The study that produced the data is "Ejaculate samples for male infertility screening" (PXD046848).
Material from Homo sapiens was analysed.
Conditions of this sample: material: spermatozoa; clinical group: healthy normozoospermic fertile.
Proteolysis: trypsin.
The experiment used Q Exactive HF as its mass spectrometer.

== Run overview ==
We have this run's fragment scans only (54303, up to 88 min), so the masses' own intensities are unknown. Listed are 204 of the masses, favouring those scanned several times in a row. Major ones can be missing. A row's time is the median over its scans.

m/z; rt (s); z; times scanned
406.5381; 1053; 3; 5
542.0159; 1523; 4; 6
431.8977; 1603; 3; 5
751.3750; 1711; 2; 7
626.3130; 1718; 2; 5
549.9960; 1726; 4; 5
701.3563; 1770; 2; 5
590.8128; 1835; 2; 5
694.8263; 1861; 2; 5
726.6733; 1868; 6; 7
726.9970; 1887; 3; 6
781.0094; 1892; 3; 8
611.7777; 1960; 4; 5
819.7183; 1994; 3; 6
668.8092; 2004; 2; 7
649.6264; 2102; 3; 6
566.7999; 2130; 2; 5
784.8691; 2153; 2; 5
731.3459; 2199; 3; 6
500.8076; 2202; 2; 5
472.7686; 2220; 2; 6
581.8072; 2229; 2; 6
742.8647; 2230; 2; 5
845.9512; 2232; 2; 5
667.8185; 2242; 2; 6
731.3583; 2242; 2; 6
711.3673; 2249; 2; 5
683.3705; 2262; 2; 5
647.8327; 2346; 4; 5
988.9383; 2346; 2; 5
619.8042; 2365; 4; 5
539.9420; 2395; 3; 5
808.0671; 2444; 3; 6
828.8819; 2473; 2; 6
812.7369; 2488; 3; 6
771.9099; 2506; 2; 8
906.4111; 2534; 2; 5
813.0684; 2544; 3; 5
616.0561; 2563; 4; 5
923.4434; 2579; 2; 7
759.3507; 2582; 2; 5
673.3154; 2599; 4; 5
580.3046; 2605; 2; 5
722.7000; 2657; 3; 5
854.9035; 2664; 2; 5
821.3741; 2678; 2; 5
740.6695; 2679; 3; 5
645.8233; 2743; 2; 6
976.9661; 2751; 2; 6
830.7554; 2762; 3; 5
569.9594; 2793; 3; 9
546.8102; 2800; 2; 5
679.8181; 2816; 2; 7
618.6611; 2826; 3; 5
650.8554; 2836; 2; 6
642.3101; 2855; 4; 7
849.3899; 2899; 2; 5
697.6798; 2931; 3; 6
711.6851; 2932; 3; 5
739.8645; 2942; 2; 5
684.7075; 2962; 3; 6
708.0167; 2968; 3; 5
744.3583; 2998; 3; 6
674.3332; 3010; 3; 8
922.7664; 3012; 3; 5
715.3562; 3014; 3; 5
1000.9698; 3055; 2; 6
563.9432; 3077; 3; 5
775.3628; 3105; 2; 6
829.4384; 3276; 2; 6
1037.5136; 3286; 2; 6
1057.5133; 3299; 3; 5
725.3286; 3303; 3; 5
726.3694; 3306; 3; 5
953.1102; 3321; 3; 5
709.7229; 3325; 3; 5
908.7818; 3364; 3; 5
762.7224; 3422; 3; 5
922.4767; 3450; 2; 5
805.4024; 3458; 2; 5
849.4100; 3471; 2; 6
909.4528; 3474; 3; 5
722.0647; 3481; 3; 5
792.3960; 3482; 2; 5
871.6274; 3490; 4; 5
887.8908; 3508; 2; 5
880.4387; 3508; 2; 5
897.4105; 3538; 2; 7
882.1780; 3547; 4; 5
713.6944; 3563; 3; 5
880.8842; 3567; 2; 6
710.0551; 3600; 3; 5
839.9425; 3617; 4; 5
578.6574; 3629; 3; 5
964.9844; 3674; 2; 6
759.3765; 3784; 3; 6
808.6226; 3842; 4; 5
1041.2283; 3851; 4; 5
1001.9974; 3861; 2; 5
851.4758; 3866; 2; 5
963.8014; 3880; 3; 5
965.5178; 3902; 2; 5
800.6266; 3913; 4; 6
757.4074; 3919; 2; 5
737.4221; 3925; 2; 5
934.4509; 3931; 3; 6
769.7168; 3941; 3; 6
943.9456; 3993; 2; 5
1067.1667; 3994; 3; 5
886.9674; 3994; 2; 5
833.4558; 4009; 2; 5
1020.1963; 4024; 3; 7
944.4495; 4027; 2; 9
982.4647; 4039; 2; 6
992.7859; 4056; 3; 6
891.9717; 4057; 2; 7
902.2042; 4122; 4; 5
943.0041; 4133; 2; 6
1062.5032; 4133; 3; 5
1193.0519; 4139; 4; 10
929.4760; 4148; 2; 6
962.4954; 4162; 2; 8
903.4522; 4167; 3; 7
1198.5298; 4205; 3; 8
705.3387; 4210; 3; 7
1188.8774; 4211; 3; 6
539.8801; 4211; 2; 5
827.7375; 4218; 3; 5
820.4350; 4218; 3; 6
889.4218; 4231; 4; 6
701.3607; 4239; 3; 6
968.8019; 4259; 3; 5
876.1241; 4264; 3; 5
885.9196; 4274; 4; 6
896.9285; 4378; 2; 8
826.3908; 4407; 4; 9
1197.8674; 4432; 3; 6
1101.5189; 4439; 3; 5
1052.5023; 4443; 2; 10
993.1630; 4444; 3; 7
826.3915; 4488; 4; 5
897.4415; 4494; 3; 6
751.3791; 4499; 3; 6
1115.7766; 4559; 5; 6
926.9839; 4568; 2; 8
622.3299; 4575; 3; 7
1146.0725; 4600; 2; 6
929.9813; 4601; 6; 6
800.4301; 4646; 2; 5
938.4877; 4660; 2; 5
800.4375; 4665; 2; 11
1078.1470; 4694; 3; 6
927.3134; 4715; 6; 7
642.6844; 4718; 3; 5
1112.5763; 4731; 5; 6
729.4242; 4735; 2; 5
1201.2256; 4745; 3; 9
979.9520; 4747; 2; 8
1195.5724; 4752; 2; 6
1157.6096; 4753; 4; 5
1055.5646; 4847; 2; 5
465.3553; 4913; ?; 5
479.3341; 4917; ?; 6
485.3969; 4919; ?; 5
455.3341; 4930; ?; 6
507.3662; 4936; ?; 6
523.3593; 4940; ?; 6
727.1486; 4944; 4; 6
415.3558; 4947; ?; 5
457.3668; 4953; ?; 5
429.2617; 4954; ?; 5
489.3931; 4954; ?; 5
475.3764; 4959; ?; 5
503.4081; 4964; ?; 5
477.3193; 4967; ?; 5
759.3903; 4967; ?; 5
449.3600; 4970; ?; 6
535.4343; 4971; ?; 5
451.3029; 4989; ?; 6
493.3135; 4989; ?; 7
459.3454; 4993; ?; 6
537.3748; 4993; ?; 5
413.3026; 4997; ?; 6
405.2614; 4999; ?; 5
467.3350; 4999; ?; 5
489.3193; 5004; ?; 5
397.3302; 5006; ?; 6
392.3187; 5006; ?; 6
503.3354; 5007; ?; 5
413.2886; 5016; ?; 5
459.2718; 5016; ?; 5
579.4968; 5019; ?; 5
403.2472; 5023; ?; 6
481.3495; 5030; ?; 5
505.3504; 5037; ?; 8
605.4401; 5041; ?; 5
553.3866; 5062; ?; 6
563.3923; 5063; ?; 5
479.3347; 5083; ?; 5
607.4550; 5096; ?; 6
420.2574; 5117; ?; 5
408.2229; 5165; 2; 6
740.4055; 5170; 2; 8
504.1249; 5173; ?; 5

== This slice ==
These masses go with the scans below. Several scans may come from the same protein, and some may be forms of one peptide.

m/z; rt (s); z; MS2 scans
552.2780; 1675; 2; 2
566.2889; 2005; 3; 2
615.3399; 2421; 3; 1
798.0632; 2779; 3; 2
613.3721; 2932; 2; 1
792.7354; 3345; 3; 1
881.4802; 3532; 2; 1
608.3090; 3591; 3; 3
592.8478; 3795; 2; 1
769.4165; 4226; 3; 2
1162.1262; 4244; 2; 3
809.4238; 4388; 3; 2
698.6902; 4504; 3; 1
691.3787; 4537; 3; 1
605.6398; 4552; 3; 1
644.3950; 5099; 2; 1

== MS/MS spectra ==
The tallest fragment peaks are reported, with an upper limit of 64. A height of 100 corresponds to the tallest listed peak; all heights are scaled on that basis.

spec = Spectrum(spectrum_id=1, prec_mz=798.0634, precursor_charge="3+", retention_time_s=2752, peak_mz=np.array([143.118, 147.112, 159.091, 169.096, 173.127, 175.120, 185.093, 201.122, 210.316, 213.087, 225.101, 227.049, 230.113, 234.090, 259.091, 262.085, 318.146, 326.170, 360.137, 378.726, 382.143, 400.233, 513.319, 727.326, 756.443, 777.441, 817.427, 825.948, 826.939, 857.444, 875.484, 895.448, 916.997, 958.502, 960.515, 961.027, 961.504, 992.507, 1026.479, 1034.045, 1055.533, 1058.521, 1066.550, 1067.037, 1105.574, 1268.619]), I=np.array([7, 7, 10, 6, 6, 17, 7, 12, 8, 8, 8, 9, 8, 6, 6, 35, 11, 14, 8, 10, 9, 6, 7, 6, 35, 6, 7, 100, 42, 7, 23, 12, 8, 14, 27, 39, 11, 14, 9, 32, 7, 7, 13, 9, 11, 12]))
Best hit: TC[Carbamidomethyl]FSM[Oxidation]VPALQQELDSRPQLR (prob. 90%)
Fragment ions:
ion	m/z
y1	175.120
a2	234.090
b2	262.085
y6(2+)	378.726
int(FSM[Oxidation])	382.143
y4	513.319
y6	756.443
y14-NH3(2+)	817.427
y14(2+)	825.948
y15(2+)	875.484
y17-CH4SO(2+)	960.515
y17(2+)	992.507

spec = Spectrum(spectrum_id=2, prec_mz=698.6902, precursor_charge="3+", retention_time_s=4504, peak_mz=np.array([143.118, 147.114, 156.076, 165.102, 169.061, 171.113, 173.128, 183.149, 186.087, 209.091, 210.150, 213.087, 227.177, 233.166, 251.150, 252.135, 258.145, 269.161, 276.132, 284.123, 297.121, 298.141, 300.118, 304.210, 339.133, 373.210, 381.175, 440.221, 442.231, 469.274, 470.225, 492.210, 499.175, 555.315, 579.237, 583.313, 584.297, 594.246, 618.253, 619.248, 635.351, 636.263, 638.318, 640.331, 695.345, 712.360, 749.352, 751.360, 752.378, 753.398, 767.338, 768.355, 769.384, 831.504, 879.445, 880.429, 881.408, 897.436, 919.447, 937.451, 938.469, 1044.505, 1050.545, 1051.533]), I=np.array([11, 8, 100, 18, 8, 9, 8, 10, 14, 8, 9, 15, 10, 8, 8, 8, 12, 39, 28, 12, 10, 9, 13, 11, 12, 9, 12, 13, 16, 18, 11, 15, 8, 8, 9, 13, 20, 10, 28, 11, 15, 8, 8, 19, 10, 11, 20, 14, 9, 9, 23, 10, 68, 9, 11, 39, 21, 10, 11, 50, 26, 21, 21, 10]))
Best hit: EPAPDSGLLGLFQGQN[Deamidated]SLLH (prob. 85%); alternatively EPAPDSGLLGLFQGQ[Deamidated]NSLLH (prob. 15%)
The doubt is over which residue is modified.
Fragment ions (top candidate):
ion	m/z
int(GL-CO)	143.118
y1	156.076
int(GL)	171.113
int(QG)	186.087
b2-H2O	209.091
int(PD)	213.087
y2-H2O	251.150
int(SGL)	258.145
y2	269.161
int(FQ)	276.132
int(APD)	284.123
b3	298.141
int(PDS)	300.118
int(PAPD)	381.175
y8-H2O(2+)	440.221
y4	469.274
int(PDSGL)	470.225
b5-H2O	492.210
b6-H2O	579.237
y5	584.297
b7-H2O	636.263
y6-NH3	695.345
y6	712.360
b8-H2O	749.352
y7-H2O	751.360
y7	769.384
y8-H2O	879.445
b9	880.429
y8	897.436
b10-H2O	919.447
b10	937.451
y9	1044.505
b11	1050.545

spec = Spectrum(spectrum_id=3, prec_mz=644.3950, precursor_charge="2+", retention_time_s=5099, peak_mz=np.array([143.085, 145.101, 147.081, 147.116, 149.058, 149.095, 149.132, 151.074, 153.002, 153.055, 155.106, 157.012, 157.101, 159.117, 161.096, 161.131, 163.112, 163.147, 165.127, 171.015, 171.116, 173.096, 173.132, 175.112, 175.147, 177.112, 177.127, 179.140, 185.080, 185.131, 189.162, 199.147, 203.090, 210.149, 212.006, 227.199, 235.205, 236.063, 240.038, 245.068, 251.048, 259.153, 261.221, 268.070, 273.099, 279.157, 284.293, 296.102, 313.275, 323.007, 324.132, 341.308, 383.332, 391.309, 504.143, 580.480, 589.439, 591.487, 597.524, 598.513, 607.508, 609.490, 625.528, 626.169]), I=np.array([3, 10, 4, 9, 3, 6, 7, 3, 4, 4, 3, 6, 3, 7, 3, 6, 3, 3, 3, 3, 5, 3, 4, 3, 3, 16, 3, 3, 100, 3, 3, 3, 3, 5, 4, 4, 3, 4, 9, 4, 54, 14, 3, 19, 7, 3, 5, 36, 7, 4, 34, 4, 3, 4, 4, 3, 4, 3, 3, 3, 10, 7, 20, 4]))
Best hit: unassigned

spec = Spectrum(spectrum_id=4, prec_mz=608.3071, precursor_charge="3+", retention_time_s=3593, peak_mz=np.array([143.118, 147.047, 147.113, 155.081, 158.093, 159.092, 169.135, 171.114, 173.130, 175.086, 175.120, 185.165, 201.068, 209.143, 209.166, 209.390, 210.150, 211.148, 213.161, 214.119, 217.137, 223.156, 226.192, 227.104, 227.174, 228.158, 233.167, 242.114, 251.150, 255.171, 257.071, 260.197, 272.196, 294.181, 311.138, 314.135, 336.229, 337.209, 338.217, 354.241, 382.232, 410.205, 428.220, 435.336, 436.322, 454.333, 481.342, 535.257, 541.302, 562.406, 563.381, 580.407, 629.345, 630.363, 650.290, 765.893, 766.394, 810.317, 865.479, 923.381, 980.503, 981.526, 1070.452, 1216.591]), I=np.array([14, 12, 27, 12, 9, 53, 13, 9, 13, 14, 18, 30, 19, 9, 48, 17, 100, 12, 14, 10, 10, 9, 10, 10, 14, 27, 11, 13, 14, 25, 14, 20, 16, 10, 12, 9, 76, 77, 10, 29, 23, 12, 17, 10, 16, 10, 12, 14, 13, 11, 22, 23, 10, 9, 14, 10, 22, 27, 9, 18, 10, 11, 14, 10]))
Best hit: VLPGSSVLFLC[Carbamidomethyl]DMQEK (prob. 90%)
Fragment ions:
ion	m/z
y1	147.113
a2	185.165
b2	213.161
y4	535.257
b6	541.302
y5	650.290
y6	810.317
y7	923.381
y8	1070.452

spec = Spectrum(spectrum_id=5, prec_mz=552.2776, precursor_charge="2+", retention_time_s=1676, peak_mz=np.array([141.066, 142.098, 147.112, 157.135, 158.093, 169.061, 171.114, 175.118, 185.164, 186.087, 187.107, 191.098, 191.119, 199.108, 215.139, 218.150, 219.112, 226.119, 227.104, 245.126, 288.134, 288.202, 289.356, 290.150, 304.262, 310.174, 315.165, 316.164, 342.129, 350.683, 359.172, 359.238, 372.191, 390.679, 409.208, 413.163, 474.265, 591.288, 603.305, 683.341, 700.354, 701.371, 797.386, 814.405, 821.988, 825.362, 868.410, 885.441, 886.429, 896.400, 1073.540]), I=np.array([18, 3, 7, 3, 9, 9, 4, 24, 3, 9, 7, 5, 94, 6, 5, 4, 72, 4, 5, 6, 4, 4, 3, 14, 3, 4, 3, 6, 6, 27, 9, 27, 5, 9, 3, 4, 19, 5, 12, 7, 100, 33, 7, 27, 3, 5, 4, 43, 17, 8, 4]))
Best hit: AFANPEDALR (prob. 99%)
Fragment ions:
ion	m/z
y1-NH3	158.093
y1	175.118
int(AN)	186.087
a2	191.119
b2	219.112
y2	288.202
b3	290.150
int(PED)	342.129
y6(2+)	350.683
y3	359.238
int(PEDA)	413.163
y4	474.265
y5	603.305
y6-NH3	683.341
y6	700.354
y7-NH3	797.386
y7	814.405
y8-NH3	868.410
y8	885.441

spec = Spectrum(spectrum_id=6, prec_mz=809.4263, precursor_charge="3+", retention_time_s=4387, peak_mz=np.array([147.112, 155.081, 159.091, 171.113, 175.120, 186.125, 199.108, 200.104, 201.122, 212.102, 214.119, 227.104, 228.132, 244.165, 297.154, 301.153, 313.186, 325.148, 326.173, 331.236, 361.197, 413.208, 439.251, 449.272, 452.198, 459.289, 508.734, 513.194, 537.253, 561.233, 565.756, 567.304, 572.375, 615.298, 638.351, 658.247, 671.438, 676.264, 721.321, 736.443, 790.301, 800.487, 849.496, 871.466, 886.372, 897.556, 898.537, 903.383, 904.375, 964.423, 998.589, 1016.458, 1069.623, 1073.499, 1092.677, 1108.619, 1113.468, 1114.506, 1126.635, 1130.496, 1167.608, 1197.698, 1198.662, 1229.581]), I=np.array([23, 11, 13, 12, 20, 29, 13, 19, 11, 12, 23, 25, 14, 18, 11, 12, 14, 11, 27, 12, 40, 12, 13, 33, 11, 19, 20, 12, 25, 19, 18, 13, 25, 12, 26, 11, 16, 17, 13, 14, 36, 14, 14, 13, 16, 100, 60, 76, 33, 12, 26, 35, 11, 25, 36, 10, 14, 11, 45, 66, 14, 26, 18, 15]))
Best hit: DPGENYNLLGGVAGATPEVLQALK (prob. 85%); alternatively PDGENYNLLGGVAGATPEVLQALK (prob. 10%)
The order of two neighbouring residues is in doubt.
Fragment ions (top candidate):
ion	m/z
y1	147.112
int(PG)	155.081
int(LG)	171.113
int(TP)	199.108
int(QA)	200.104
int(GGV)	214.119
int(PE)	227.104
int(NL)	228.132
int(AGAT)	301.153
int(LQA)	313.186
int(PEV)	326.173
y3	331.236
int(PEVL)	439.251
y8(2+)	449.272
y4	459.289
b5	513.194
int(PGENY)	561.233
y5	572.375
int(PEVLQA)	638.351
b6-H2O	658.247
y6	671.438
b6	676.264
b7	790.301
y7	800.487
b8-NH3	886.372
y8	897.556
b8	903.383
y9	998.589
b9	1016.458
y10	1069.623
b10	1073.499
y11-H2O	1108.619
b11-NH3	1113.468
y11	1126.635
b11	1130.496
y12	1197.698
b12	1229.581

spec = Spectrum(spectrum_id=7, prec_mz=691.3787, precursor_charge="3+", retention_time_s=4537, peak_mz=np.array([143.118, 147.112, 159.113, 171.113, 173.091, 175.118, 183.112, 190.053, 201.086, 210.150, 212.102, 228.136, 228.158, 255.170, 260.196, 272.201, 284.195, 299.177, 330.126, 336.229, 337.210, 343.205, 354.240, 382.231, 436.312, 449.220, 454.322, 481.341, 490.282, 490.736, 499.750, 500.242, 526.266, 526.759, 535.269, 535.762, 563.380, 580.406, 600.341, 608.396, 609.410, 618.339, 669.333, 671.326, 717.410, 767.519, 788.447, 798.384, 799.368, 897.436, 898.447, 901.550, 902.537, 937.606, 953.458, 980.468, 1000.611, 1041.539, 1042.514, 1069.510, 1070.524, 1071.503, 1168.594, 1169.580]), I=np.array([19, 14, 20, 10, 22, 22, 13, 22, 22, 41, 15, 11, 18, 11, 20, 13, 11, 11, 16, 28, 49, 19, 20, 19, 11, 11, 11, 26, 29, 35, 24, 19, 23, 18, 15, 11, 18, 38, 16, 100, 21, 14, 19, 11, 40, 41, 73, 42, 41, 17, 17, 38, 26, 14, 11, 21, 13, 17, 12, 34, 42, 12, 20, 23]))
Best hit: no reliable match

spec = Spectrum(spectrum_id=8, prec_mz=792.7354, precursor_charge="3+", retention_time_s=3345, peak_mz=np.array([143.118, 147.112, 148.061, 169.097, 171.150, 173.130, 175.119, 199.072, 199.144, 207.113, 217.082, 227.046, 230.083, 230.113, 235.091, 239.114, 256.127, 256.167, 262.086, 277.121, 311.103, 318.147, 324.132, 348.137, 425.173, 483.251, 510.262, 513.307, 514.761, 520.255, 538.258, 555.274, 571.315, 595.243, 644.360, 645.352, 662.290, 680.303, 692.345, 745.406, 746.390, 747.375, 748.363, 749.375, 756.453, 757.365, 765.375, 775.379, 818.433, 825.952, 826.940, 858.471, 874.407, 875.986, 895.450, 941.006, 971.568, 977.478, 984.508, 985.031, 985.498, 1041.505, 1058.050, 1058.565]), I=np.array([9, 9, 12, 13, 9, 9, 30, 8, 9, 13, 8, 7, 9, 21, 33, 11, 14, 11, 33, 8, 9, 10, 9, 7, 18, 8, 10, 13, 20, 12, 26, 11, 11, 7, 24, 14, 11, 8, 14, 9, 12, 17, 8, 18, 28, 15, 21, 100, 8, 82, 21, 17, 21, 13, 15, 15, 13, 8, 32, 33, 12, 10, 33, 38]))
Compared with scan 1, this peptide measures about 15.98 Da lighter. Shared peaks include scan 1's b2, y1, y4, y6 and y14(2+). Shifted by that mass, divided by the ion's charge: scan 1's y17(2+) to 984.508.
Best hit: TC[Carbamidomethyl]FSMVPALQQELDSRPQLR (prob. 90%)
Fragment ions:
ion	m/z
y1	175.119
b2	262.086
int(SMV)	318.147
y4	513.307
y6	756.453
y14(2+)	825.952
y16(2+)	941.006
y17(2+)	984.508
y18(2+)	1058.050

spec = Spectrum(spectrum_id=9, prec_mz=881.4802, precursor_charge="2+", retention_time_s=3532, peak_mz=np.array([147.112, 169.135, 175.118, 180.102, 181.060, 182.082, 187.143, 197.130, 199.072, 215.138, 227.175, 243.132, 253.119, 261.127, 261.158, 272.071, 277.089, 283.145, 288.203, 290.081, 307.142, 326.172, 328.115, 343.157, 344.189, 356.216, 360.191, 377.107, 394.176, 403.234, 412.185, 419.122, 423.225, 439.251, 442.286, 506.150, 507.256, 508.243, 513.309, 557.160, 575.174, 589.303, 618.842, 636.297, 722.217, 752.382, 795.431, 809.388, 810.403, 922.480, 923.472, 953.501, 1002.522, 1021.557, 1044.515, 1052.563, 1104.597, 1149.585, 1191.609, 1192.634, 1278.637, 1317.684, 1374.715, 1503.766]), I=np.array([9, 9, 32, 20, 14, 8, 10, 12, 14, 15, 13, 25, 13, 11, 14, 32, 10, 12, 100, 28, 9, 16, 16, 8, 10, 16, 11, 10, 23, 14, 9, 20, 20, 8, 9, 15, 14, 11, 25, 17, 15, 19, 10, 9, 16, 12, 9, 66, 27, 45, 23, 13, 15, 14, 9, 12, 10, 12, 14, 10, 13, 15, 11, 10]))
Best hit: LLETLSEYEIVSPIR (prob. 50%)
Fragment ions:
ion	m/z
y1	175.118
b2	227.175
y2	288.203
b3	356.216
b4-H2O	439.251
b10	1191.609

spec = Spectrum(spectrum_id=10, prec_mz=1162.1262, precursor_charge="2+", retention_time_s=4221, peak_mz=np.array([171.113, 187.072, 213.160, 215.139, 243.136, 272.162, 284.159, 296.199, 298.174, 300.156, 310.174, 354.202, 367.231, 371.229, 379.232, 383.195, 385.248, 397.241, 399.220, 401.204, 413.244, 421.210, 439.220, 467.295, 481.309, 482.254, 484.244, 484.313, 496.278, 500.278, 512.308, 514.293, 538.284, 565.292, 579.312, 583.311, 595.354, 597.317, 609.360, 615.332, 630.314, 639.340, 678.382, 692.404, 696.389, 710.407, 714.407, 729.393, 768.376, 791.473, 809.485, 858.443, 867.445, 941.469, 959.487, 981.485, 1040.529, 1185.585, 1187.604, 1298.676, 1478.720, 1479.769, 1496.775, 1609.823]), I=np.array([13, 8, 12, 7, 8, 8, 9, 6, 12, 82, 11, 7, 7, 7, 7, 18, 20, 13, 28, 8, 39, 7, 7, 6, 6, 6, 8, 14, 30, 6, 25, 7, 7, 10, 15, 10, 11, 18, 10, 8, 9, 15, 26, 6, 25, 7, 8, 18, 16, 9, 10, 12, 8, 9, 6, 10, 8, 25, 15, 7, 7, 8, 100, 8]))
Best hit: LGEIVTTIPTIGFNVETVEYK (prob. 99%)
Fragment ions:
ion	m/z
b2	171.113
int(GE)	187.072
int(IV)	213.160
int(TI)	215.139
int(EI)	243.136
a3	272.162
b3	300.156
y2	310.174
a4	385.248
b4	413.244
y3-H2O	421.210
y3	439.220
a5	484.313
b5	512.308
y4	538.284
b6-H2O	595.354
y5	639.340
b7-H2O	696.389
b7	714.407
y6	768.376
b8-H2O	809.485
y7	867.445
y8	981.485
y10	1185.585
y11	1298.676
y13	1496.775
y14	1609.823

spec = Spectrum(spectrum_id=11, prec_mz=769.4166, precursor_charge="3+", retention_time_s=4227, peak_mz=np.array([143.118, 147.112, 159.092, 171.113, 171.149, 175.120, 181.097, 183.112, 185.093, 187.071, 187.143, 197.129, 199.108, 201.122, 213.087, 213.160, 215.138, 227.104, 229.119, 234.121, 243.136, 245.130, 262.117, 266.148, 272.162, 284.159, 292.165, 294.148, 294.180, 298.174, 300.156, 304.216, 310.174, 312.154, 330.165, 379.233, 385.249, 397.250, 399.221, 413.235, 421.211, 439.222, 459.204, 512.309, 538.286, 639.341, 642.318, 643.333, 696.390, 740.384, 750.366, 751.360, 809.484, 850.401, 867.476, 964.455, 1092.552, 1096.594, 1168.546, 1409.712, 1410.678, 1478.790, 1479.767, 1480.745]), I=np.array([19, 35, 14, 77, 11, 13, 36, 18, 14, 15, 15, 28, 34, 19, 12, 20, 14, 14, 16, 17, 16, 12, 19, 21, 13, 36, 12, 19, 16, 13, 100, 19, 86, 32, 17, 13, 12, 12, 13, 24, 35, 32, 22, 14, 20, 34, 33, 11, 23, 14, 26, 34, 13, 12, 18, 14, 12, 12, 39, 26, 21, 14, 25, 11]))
Compared with scan 10, the neutral mass is about 17.01 Da lighter. The peaks in common include scan 10's b2, b3, b4, b5, y2, y3, y4 and y5. Moved by the same mass: scan 10's y8 to 964.455.
Best hit: LGEIVTTIPTIGFN[Ammonia-loss]VETVEYK (prob. 70%)
Fragment ions:
ion	m/z
a2	143.118
y1	147.112
b2	171.113
int(PT-H2O)	181.097
int(VT-H2O)	183.112
int(GE)	187.071
int(TI-CO)	187.143
int(TI-H2O)	197.129
int(PT)	199.108
int(VT)	201.122
int(IV)	213.160
int(TI)	215.138
int(VE)	229.119
int(EI)	243.136
a3	272.162
y2-H2O	292.165
b3	300.156
y2	310.174
int(VET-H2O)	312.154
int(VET)	330.165
int(GEIV)	399.221
b4	413.235
y3-H2O	421.211
y3	439.222
b5	512.309
y4	538.286
y5	639.341
b7-H2O	696.390
y13(2+)	740.384
y6-H2O	750.366
y6-NH3	751.360
b8-H2O	809.484
y8	964.455
y10	1168.546

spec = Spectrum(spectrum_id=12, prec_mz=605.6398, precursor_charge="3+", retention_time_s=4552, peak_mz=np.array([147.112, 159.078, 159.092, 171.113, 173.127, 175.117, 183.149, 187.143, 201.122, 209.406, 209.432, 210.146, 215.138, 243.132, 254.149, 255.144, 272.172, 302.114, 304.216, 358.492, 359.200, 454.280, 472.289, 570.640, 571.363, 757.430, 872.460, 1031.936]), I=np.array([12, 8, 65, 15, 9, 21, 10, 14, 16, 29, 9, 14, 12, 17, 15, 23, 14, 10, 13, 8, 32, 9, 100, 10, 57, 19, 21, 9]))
Best hit: ASLEDLGWADWVLSPR (prob. 99%)
Fragment ions:
ion	m/z
b2	159.078
immonium W	159.092
int(LG)	171.113
int(SL-CO)	173.127
y1	175.117
int(SL)	201.122
int(LE-CO)	215.138
int(LE)	243.132
b3-H2O	254.149
y2-NH3	255.144
y2	272.172
int(DW)	302.114
y3	359.200
y4-H2O	454.280
y4	472.289
y5	571.363
y6	757.430
y7	872.460

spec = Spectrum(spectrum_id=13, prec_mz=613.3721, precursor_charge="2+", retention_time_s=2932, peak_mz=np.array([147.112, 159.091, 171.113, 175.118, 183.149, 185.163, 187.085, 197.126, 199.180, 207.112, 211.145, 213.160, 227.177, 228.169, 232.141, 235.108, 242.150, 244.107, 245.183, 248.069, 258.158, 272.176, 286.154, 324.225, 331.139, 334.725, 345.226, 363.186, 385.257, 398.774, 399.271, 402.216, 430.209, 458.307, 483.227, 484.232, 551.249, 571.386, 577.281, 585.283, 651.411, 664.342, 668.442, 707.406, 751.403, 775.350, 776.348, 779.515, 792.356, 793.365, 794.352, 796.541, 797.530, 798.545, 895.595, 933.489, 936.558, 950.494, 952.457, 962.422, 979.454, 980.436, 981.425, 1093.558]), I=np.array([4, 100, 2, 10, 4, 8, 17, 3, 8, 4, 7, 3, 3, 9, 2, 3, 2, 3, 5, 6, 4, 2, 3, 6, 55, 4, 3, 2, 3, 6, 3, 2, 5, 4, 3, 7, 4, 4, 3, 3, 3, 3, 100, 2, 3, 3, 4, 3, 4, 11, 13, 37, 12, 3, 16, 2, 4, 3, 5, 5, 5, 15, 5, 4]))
Best hit: unassigned

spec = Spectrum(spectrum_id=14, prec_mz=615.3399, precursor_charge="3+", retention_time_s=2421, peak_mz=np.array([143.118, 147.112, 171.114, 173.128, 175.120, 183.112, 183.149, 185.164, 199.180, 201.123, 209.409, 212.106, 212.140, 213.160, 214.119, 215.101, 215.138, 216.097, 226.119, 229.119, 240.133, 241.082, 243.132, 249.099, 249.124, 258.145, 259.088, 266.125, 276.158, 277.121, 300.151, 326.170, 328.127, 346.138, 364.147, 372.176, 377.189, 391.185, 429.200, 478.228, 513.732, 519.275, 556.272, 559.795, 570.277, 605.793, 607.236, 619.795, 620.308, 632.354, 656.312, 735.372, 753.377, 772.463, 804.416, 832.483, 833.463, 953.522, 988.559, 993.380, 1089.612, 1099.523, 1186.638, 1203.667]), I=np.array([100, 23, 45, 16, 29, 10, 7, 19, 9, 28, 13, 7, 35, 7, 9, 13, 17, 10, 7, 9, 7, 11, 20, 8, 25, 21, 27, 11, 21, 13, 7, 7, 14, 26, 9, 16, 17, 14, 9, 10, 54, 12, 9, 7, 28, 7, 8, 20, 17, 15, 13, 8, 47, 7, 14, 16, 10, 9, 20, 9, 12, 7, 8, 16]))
Best hit: AVEEIVNTGVTVIKDEK (prob. 99%)
Fragment ions:
ion	m/z
a2	143.118
y1	147.112
b2	171.114
y2-H2O	258.145
y2	276.158
b3	300.151
int(EEI)	372.176
y3	391.185
b4	429.200
y4	519.275
y5	632.354
y7	832.483
y9	988.559
y10	1089.612
y11-NH3	1186.638
y11	1203.667

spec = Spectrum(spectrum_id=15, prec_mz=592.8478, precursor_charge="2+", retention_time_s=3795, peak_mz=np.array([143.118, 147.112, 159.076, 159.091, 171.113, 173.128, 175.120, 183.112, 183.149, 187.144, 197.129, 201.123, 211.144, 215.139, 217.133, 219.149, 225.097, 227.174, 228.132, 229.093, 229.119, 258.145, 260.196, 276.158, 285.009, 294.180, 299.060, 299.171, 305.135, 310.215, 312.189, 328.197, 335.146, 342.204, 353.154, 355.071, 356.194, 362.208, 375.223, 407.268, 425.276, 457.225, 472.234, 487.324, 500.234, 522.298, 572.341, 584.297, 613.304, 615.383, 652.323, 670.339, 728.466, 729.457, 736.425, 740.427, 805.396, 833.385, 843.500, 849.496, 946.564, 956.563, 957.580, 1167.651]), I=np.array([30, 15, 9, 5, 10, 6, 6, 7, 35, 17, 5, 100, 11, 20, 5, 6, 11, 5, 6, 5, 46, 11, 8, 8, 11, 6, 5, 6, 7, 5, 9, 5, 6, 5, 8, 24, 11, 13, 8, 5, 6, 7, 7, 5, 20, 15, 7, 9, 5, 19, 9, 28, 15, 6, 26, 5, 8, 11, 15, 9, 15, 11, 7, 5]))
Best hit: DILDIGANILK (prob. 99%)
Fragment ions:
ion	m/z
y1	147.112
a2	201.123
b2	229.119
y2	260.196
int(ANI)	299.171
b3	342.204
int(IGAN)	356.194
b4	457.225
y4	487.324
y6	615.383
y7	728.466
y8	843.500
y9	956.563

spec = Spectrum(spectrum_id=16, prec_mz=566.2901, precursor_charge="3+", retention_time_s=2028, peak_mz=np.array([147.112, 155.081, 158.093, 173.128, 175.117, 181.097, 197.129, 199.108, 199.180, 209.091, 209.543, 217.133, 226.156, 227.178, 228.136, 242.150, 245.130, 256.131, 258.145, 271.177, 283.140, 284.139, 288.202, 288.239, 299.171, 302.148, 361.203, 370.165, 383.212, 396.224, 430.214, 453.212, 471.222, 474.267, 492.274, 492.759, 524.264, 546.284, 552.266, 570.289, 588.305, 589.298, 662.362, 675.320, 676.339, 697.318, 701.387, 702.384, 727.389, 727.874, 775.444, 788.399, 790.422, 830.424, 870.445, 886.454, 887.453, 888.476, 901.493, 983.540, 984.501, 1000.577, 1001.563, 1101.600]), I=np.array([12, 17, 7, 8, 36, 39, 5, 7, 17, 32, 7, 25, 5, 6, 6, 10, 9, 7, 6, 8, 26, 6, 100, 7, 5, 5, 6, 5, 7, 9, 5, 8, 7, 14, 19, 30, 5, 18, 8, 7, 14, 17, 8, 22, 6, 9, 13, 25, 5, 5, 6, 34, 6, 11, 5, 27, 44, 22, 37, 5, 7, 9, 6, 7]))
Best hit: EPPGTNTVILEYAHR (prob. 90%)
Fragment ions:
ion	m/z
y1-NH3	158.093
y1	175.117
a2	199.108
b2-H2O	209.091
int(PGT)	256.131
y3	383.212
int(PGTNT)	471.222
y8-NH3(2+)	492.274
y4	546.284
int(PGTNTV)	570.289
y5	675.320
b7	697.318
y13-NH3(2+)	727.389
y6	788.399
y7	901.493
y8-NH3	983.540
y8	1000.577
y9	1101.600

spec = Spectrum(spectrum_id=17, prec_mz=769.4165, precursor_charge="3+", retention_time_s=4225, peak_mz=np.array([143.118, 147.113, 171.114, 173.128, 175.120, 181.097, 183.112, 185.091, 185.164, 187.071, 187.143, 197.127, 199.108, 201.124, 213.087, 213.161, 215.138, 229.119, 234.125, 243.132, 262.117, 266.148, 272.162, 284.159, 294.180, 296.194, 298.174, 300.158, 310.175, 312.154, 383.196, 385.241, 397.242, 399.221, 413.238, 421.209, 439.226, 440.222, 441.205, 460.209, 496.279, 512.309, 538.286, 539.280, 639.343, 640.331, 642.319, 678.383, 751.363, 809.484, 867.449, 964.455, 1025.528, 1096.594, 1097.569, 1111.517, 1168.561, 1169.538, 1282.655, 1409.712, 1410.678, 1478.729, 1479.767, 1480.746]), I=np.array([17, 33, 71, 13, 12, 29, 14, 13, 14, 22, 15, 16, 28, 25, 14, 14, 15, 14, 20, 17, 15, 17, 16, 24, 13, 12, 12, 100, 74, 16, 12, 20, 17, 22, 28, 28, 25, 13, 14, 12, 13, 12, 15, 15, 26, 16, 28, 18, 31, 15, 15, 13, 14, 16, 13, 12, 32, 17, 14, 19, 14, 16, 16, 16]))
Relative to scan 10, this peptide measures about 17.01 Da lighter. Shared peaks include that scan's b3, b4, b5, y2, y3, y4, y5 and y7. Shifted by that mass: that scan's y8 to 964.455, y10 to 1168.561.
Best hit: LGEIVTTIPTIGFN[Ammonia-loss]VETVEYK (prob. 75%)
Fragment ions:
ion	m/z
a2	143.118
y1	147.113
b2	171.114
int(VT-CO)	173.128
int(PT-H2O)	181.097
int(VT-H2O)	183.112
int(IV-CO)	185.164
int(GE)	187.071
int(TI-CO)	187.143
int(PT)	199.108
int(VT)	201.124
int(IV)	213.161
int(TI)	215.138
int(VE)	229.119
a3	272.162
b3	300.158
y2	310.175
b4	413.238
y3-H2O	421.209
y3	439.226
b5	512.309
y4	538.286
y5	639.343
y6-NH3	751.363
b8-H2O	809.484
y7	867.449
y8	964.455
y9	1111.517
y10	1168.561

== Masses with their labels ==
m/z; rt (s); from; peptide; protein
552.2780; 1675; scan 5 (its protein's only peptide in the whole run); AFANPEDALR; PTGES (rests on one peptide)
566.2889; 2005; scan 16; EPPGTNTVILEYAHR; C2orf88
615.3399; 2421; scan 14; AVEEIVNTGVTVIKDEK; C6orf163
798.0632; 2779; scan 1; TC[Carbamidomethyl]FSM[Oxidation]VPALQQELDSRPQLR; ISOC2
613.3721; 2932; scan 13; unknown; -
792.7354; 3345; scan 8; TC[Carbamidomethyl]FSMVPALQQELDSRPQLR; ISOC2
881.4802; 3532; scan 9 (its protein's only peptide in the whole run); LLETLSEYEIVSPIR (uncertain); ADAMTS9, if the peptide is right (rests on one peptide)
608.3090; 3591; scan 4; VLPGSSVLFLC[Carbamidomethyl]DMQEK; ISOC2
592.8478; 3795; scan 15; DILDIGANILK; C6orf163
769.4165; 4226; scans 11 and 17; LGEIVTTIPTIGFN[Ammonia-loss]VETVEYK (uncertain); ARF1 (or a close relative), if the peptide is right
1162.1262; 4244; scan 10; LGEIVTTIPTIGFNVETVEYK; ARF1 (or a close relative)
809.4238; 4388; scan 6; DPGENYNLLGGVAGATPEVLQALK; ARSA
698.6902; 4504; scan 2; EPAPDSGLLGLFQGQN[Deamidated]SLLH (site uncertain); ISOC2
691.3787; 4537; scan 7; unknown; -
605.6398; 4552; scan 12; ASLEDLGWADWVLSPR; GDF15
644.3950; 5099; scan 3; unknown; -

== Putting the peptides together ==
- Scans 1, 2, 4 and 8: 3 peptides of Isochorismatase domain-containing protein 2 (ISOC2, Q96AB3). These scans cover residues 11-26, 83-102 and 186-205 of its 205 residues.
- Scans 14 and 15: 2 peptides of Uncharacterized protein C6orf163 (C6orf163, Q5TEZ5). These scans cover residues 47-57 and 187-203 of its 329 residues.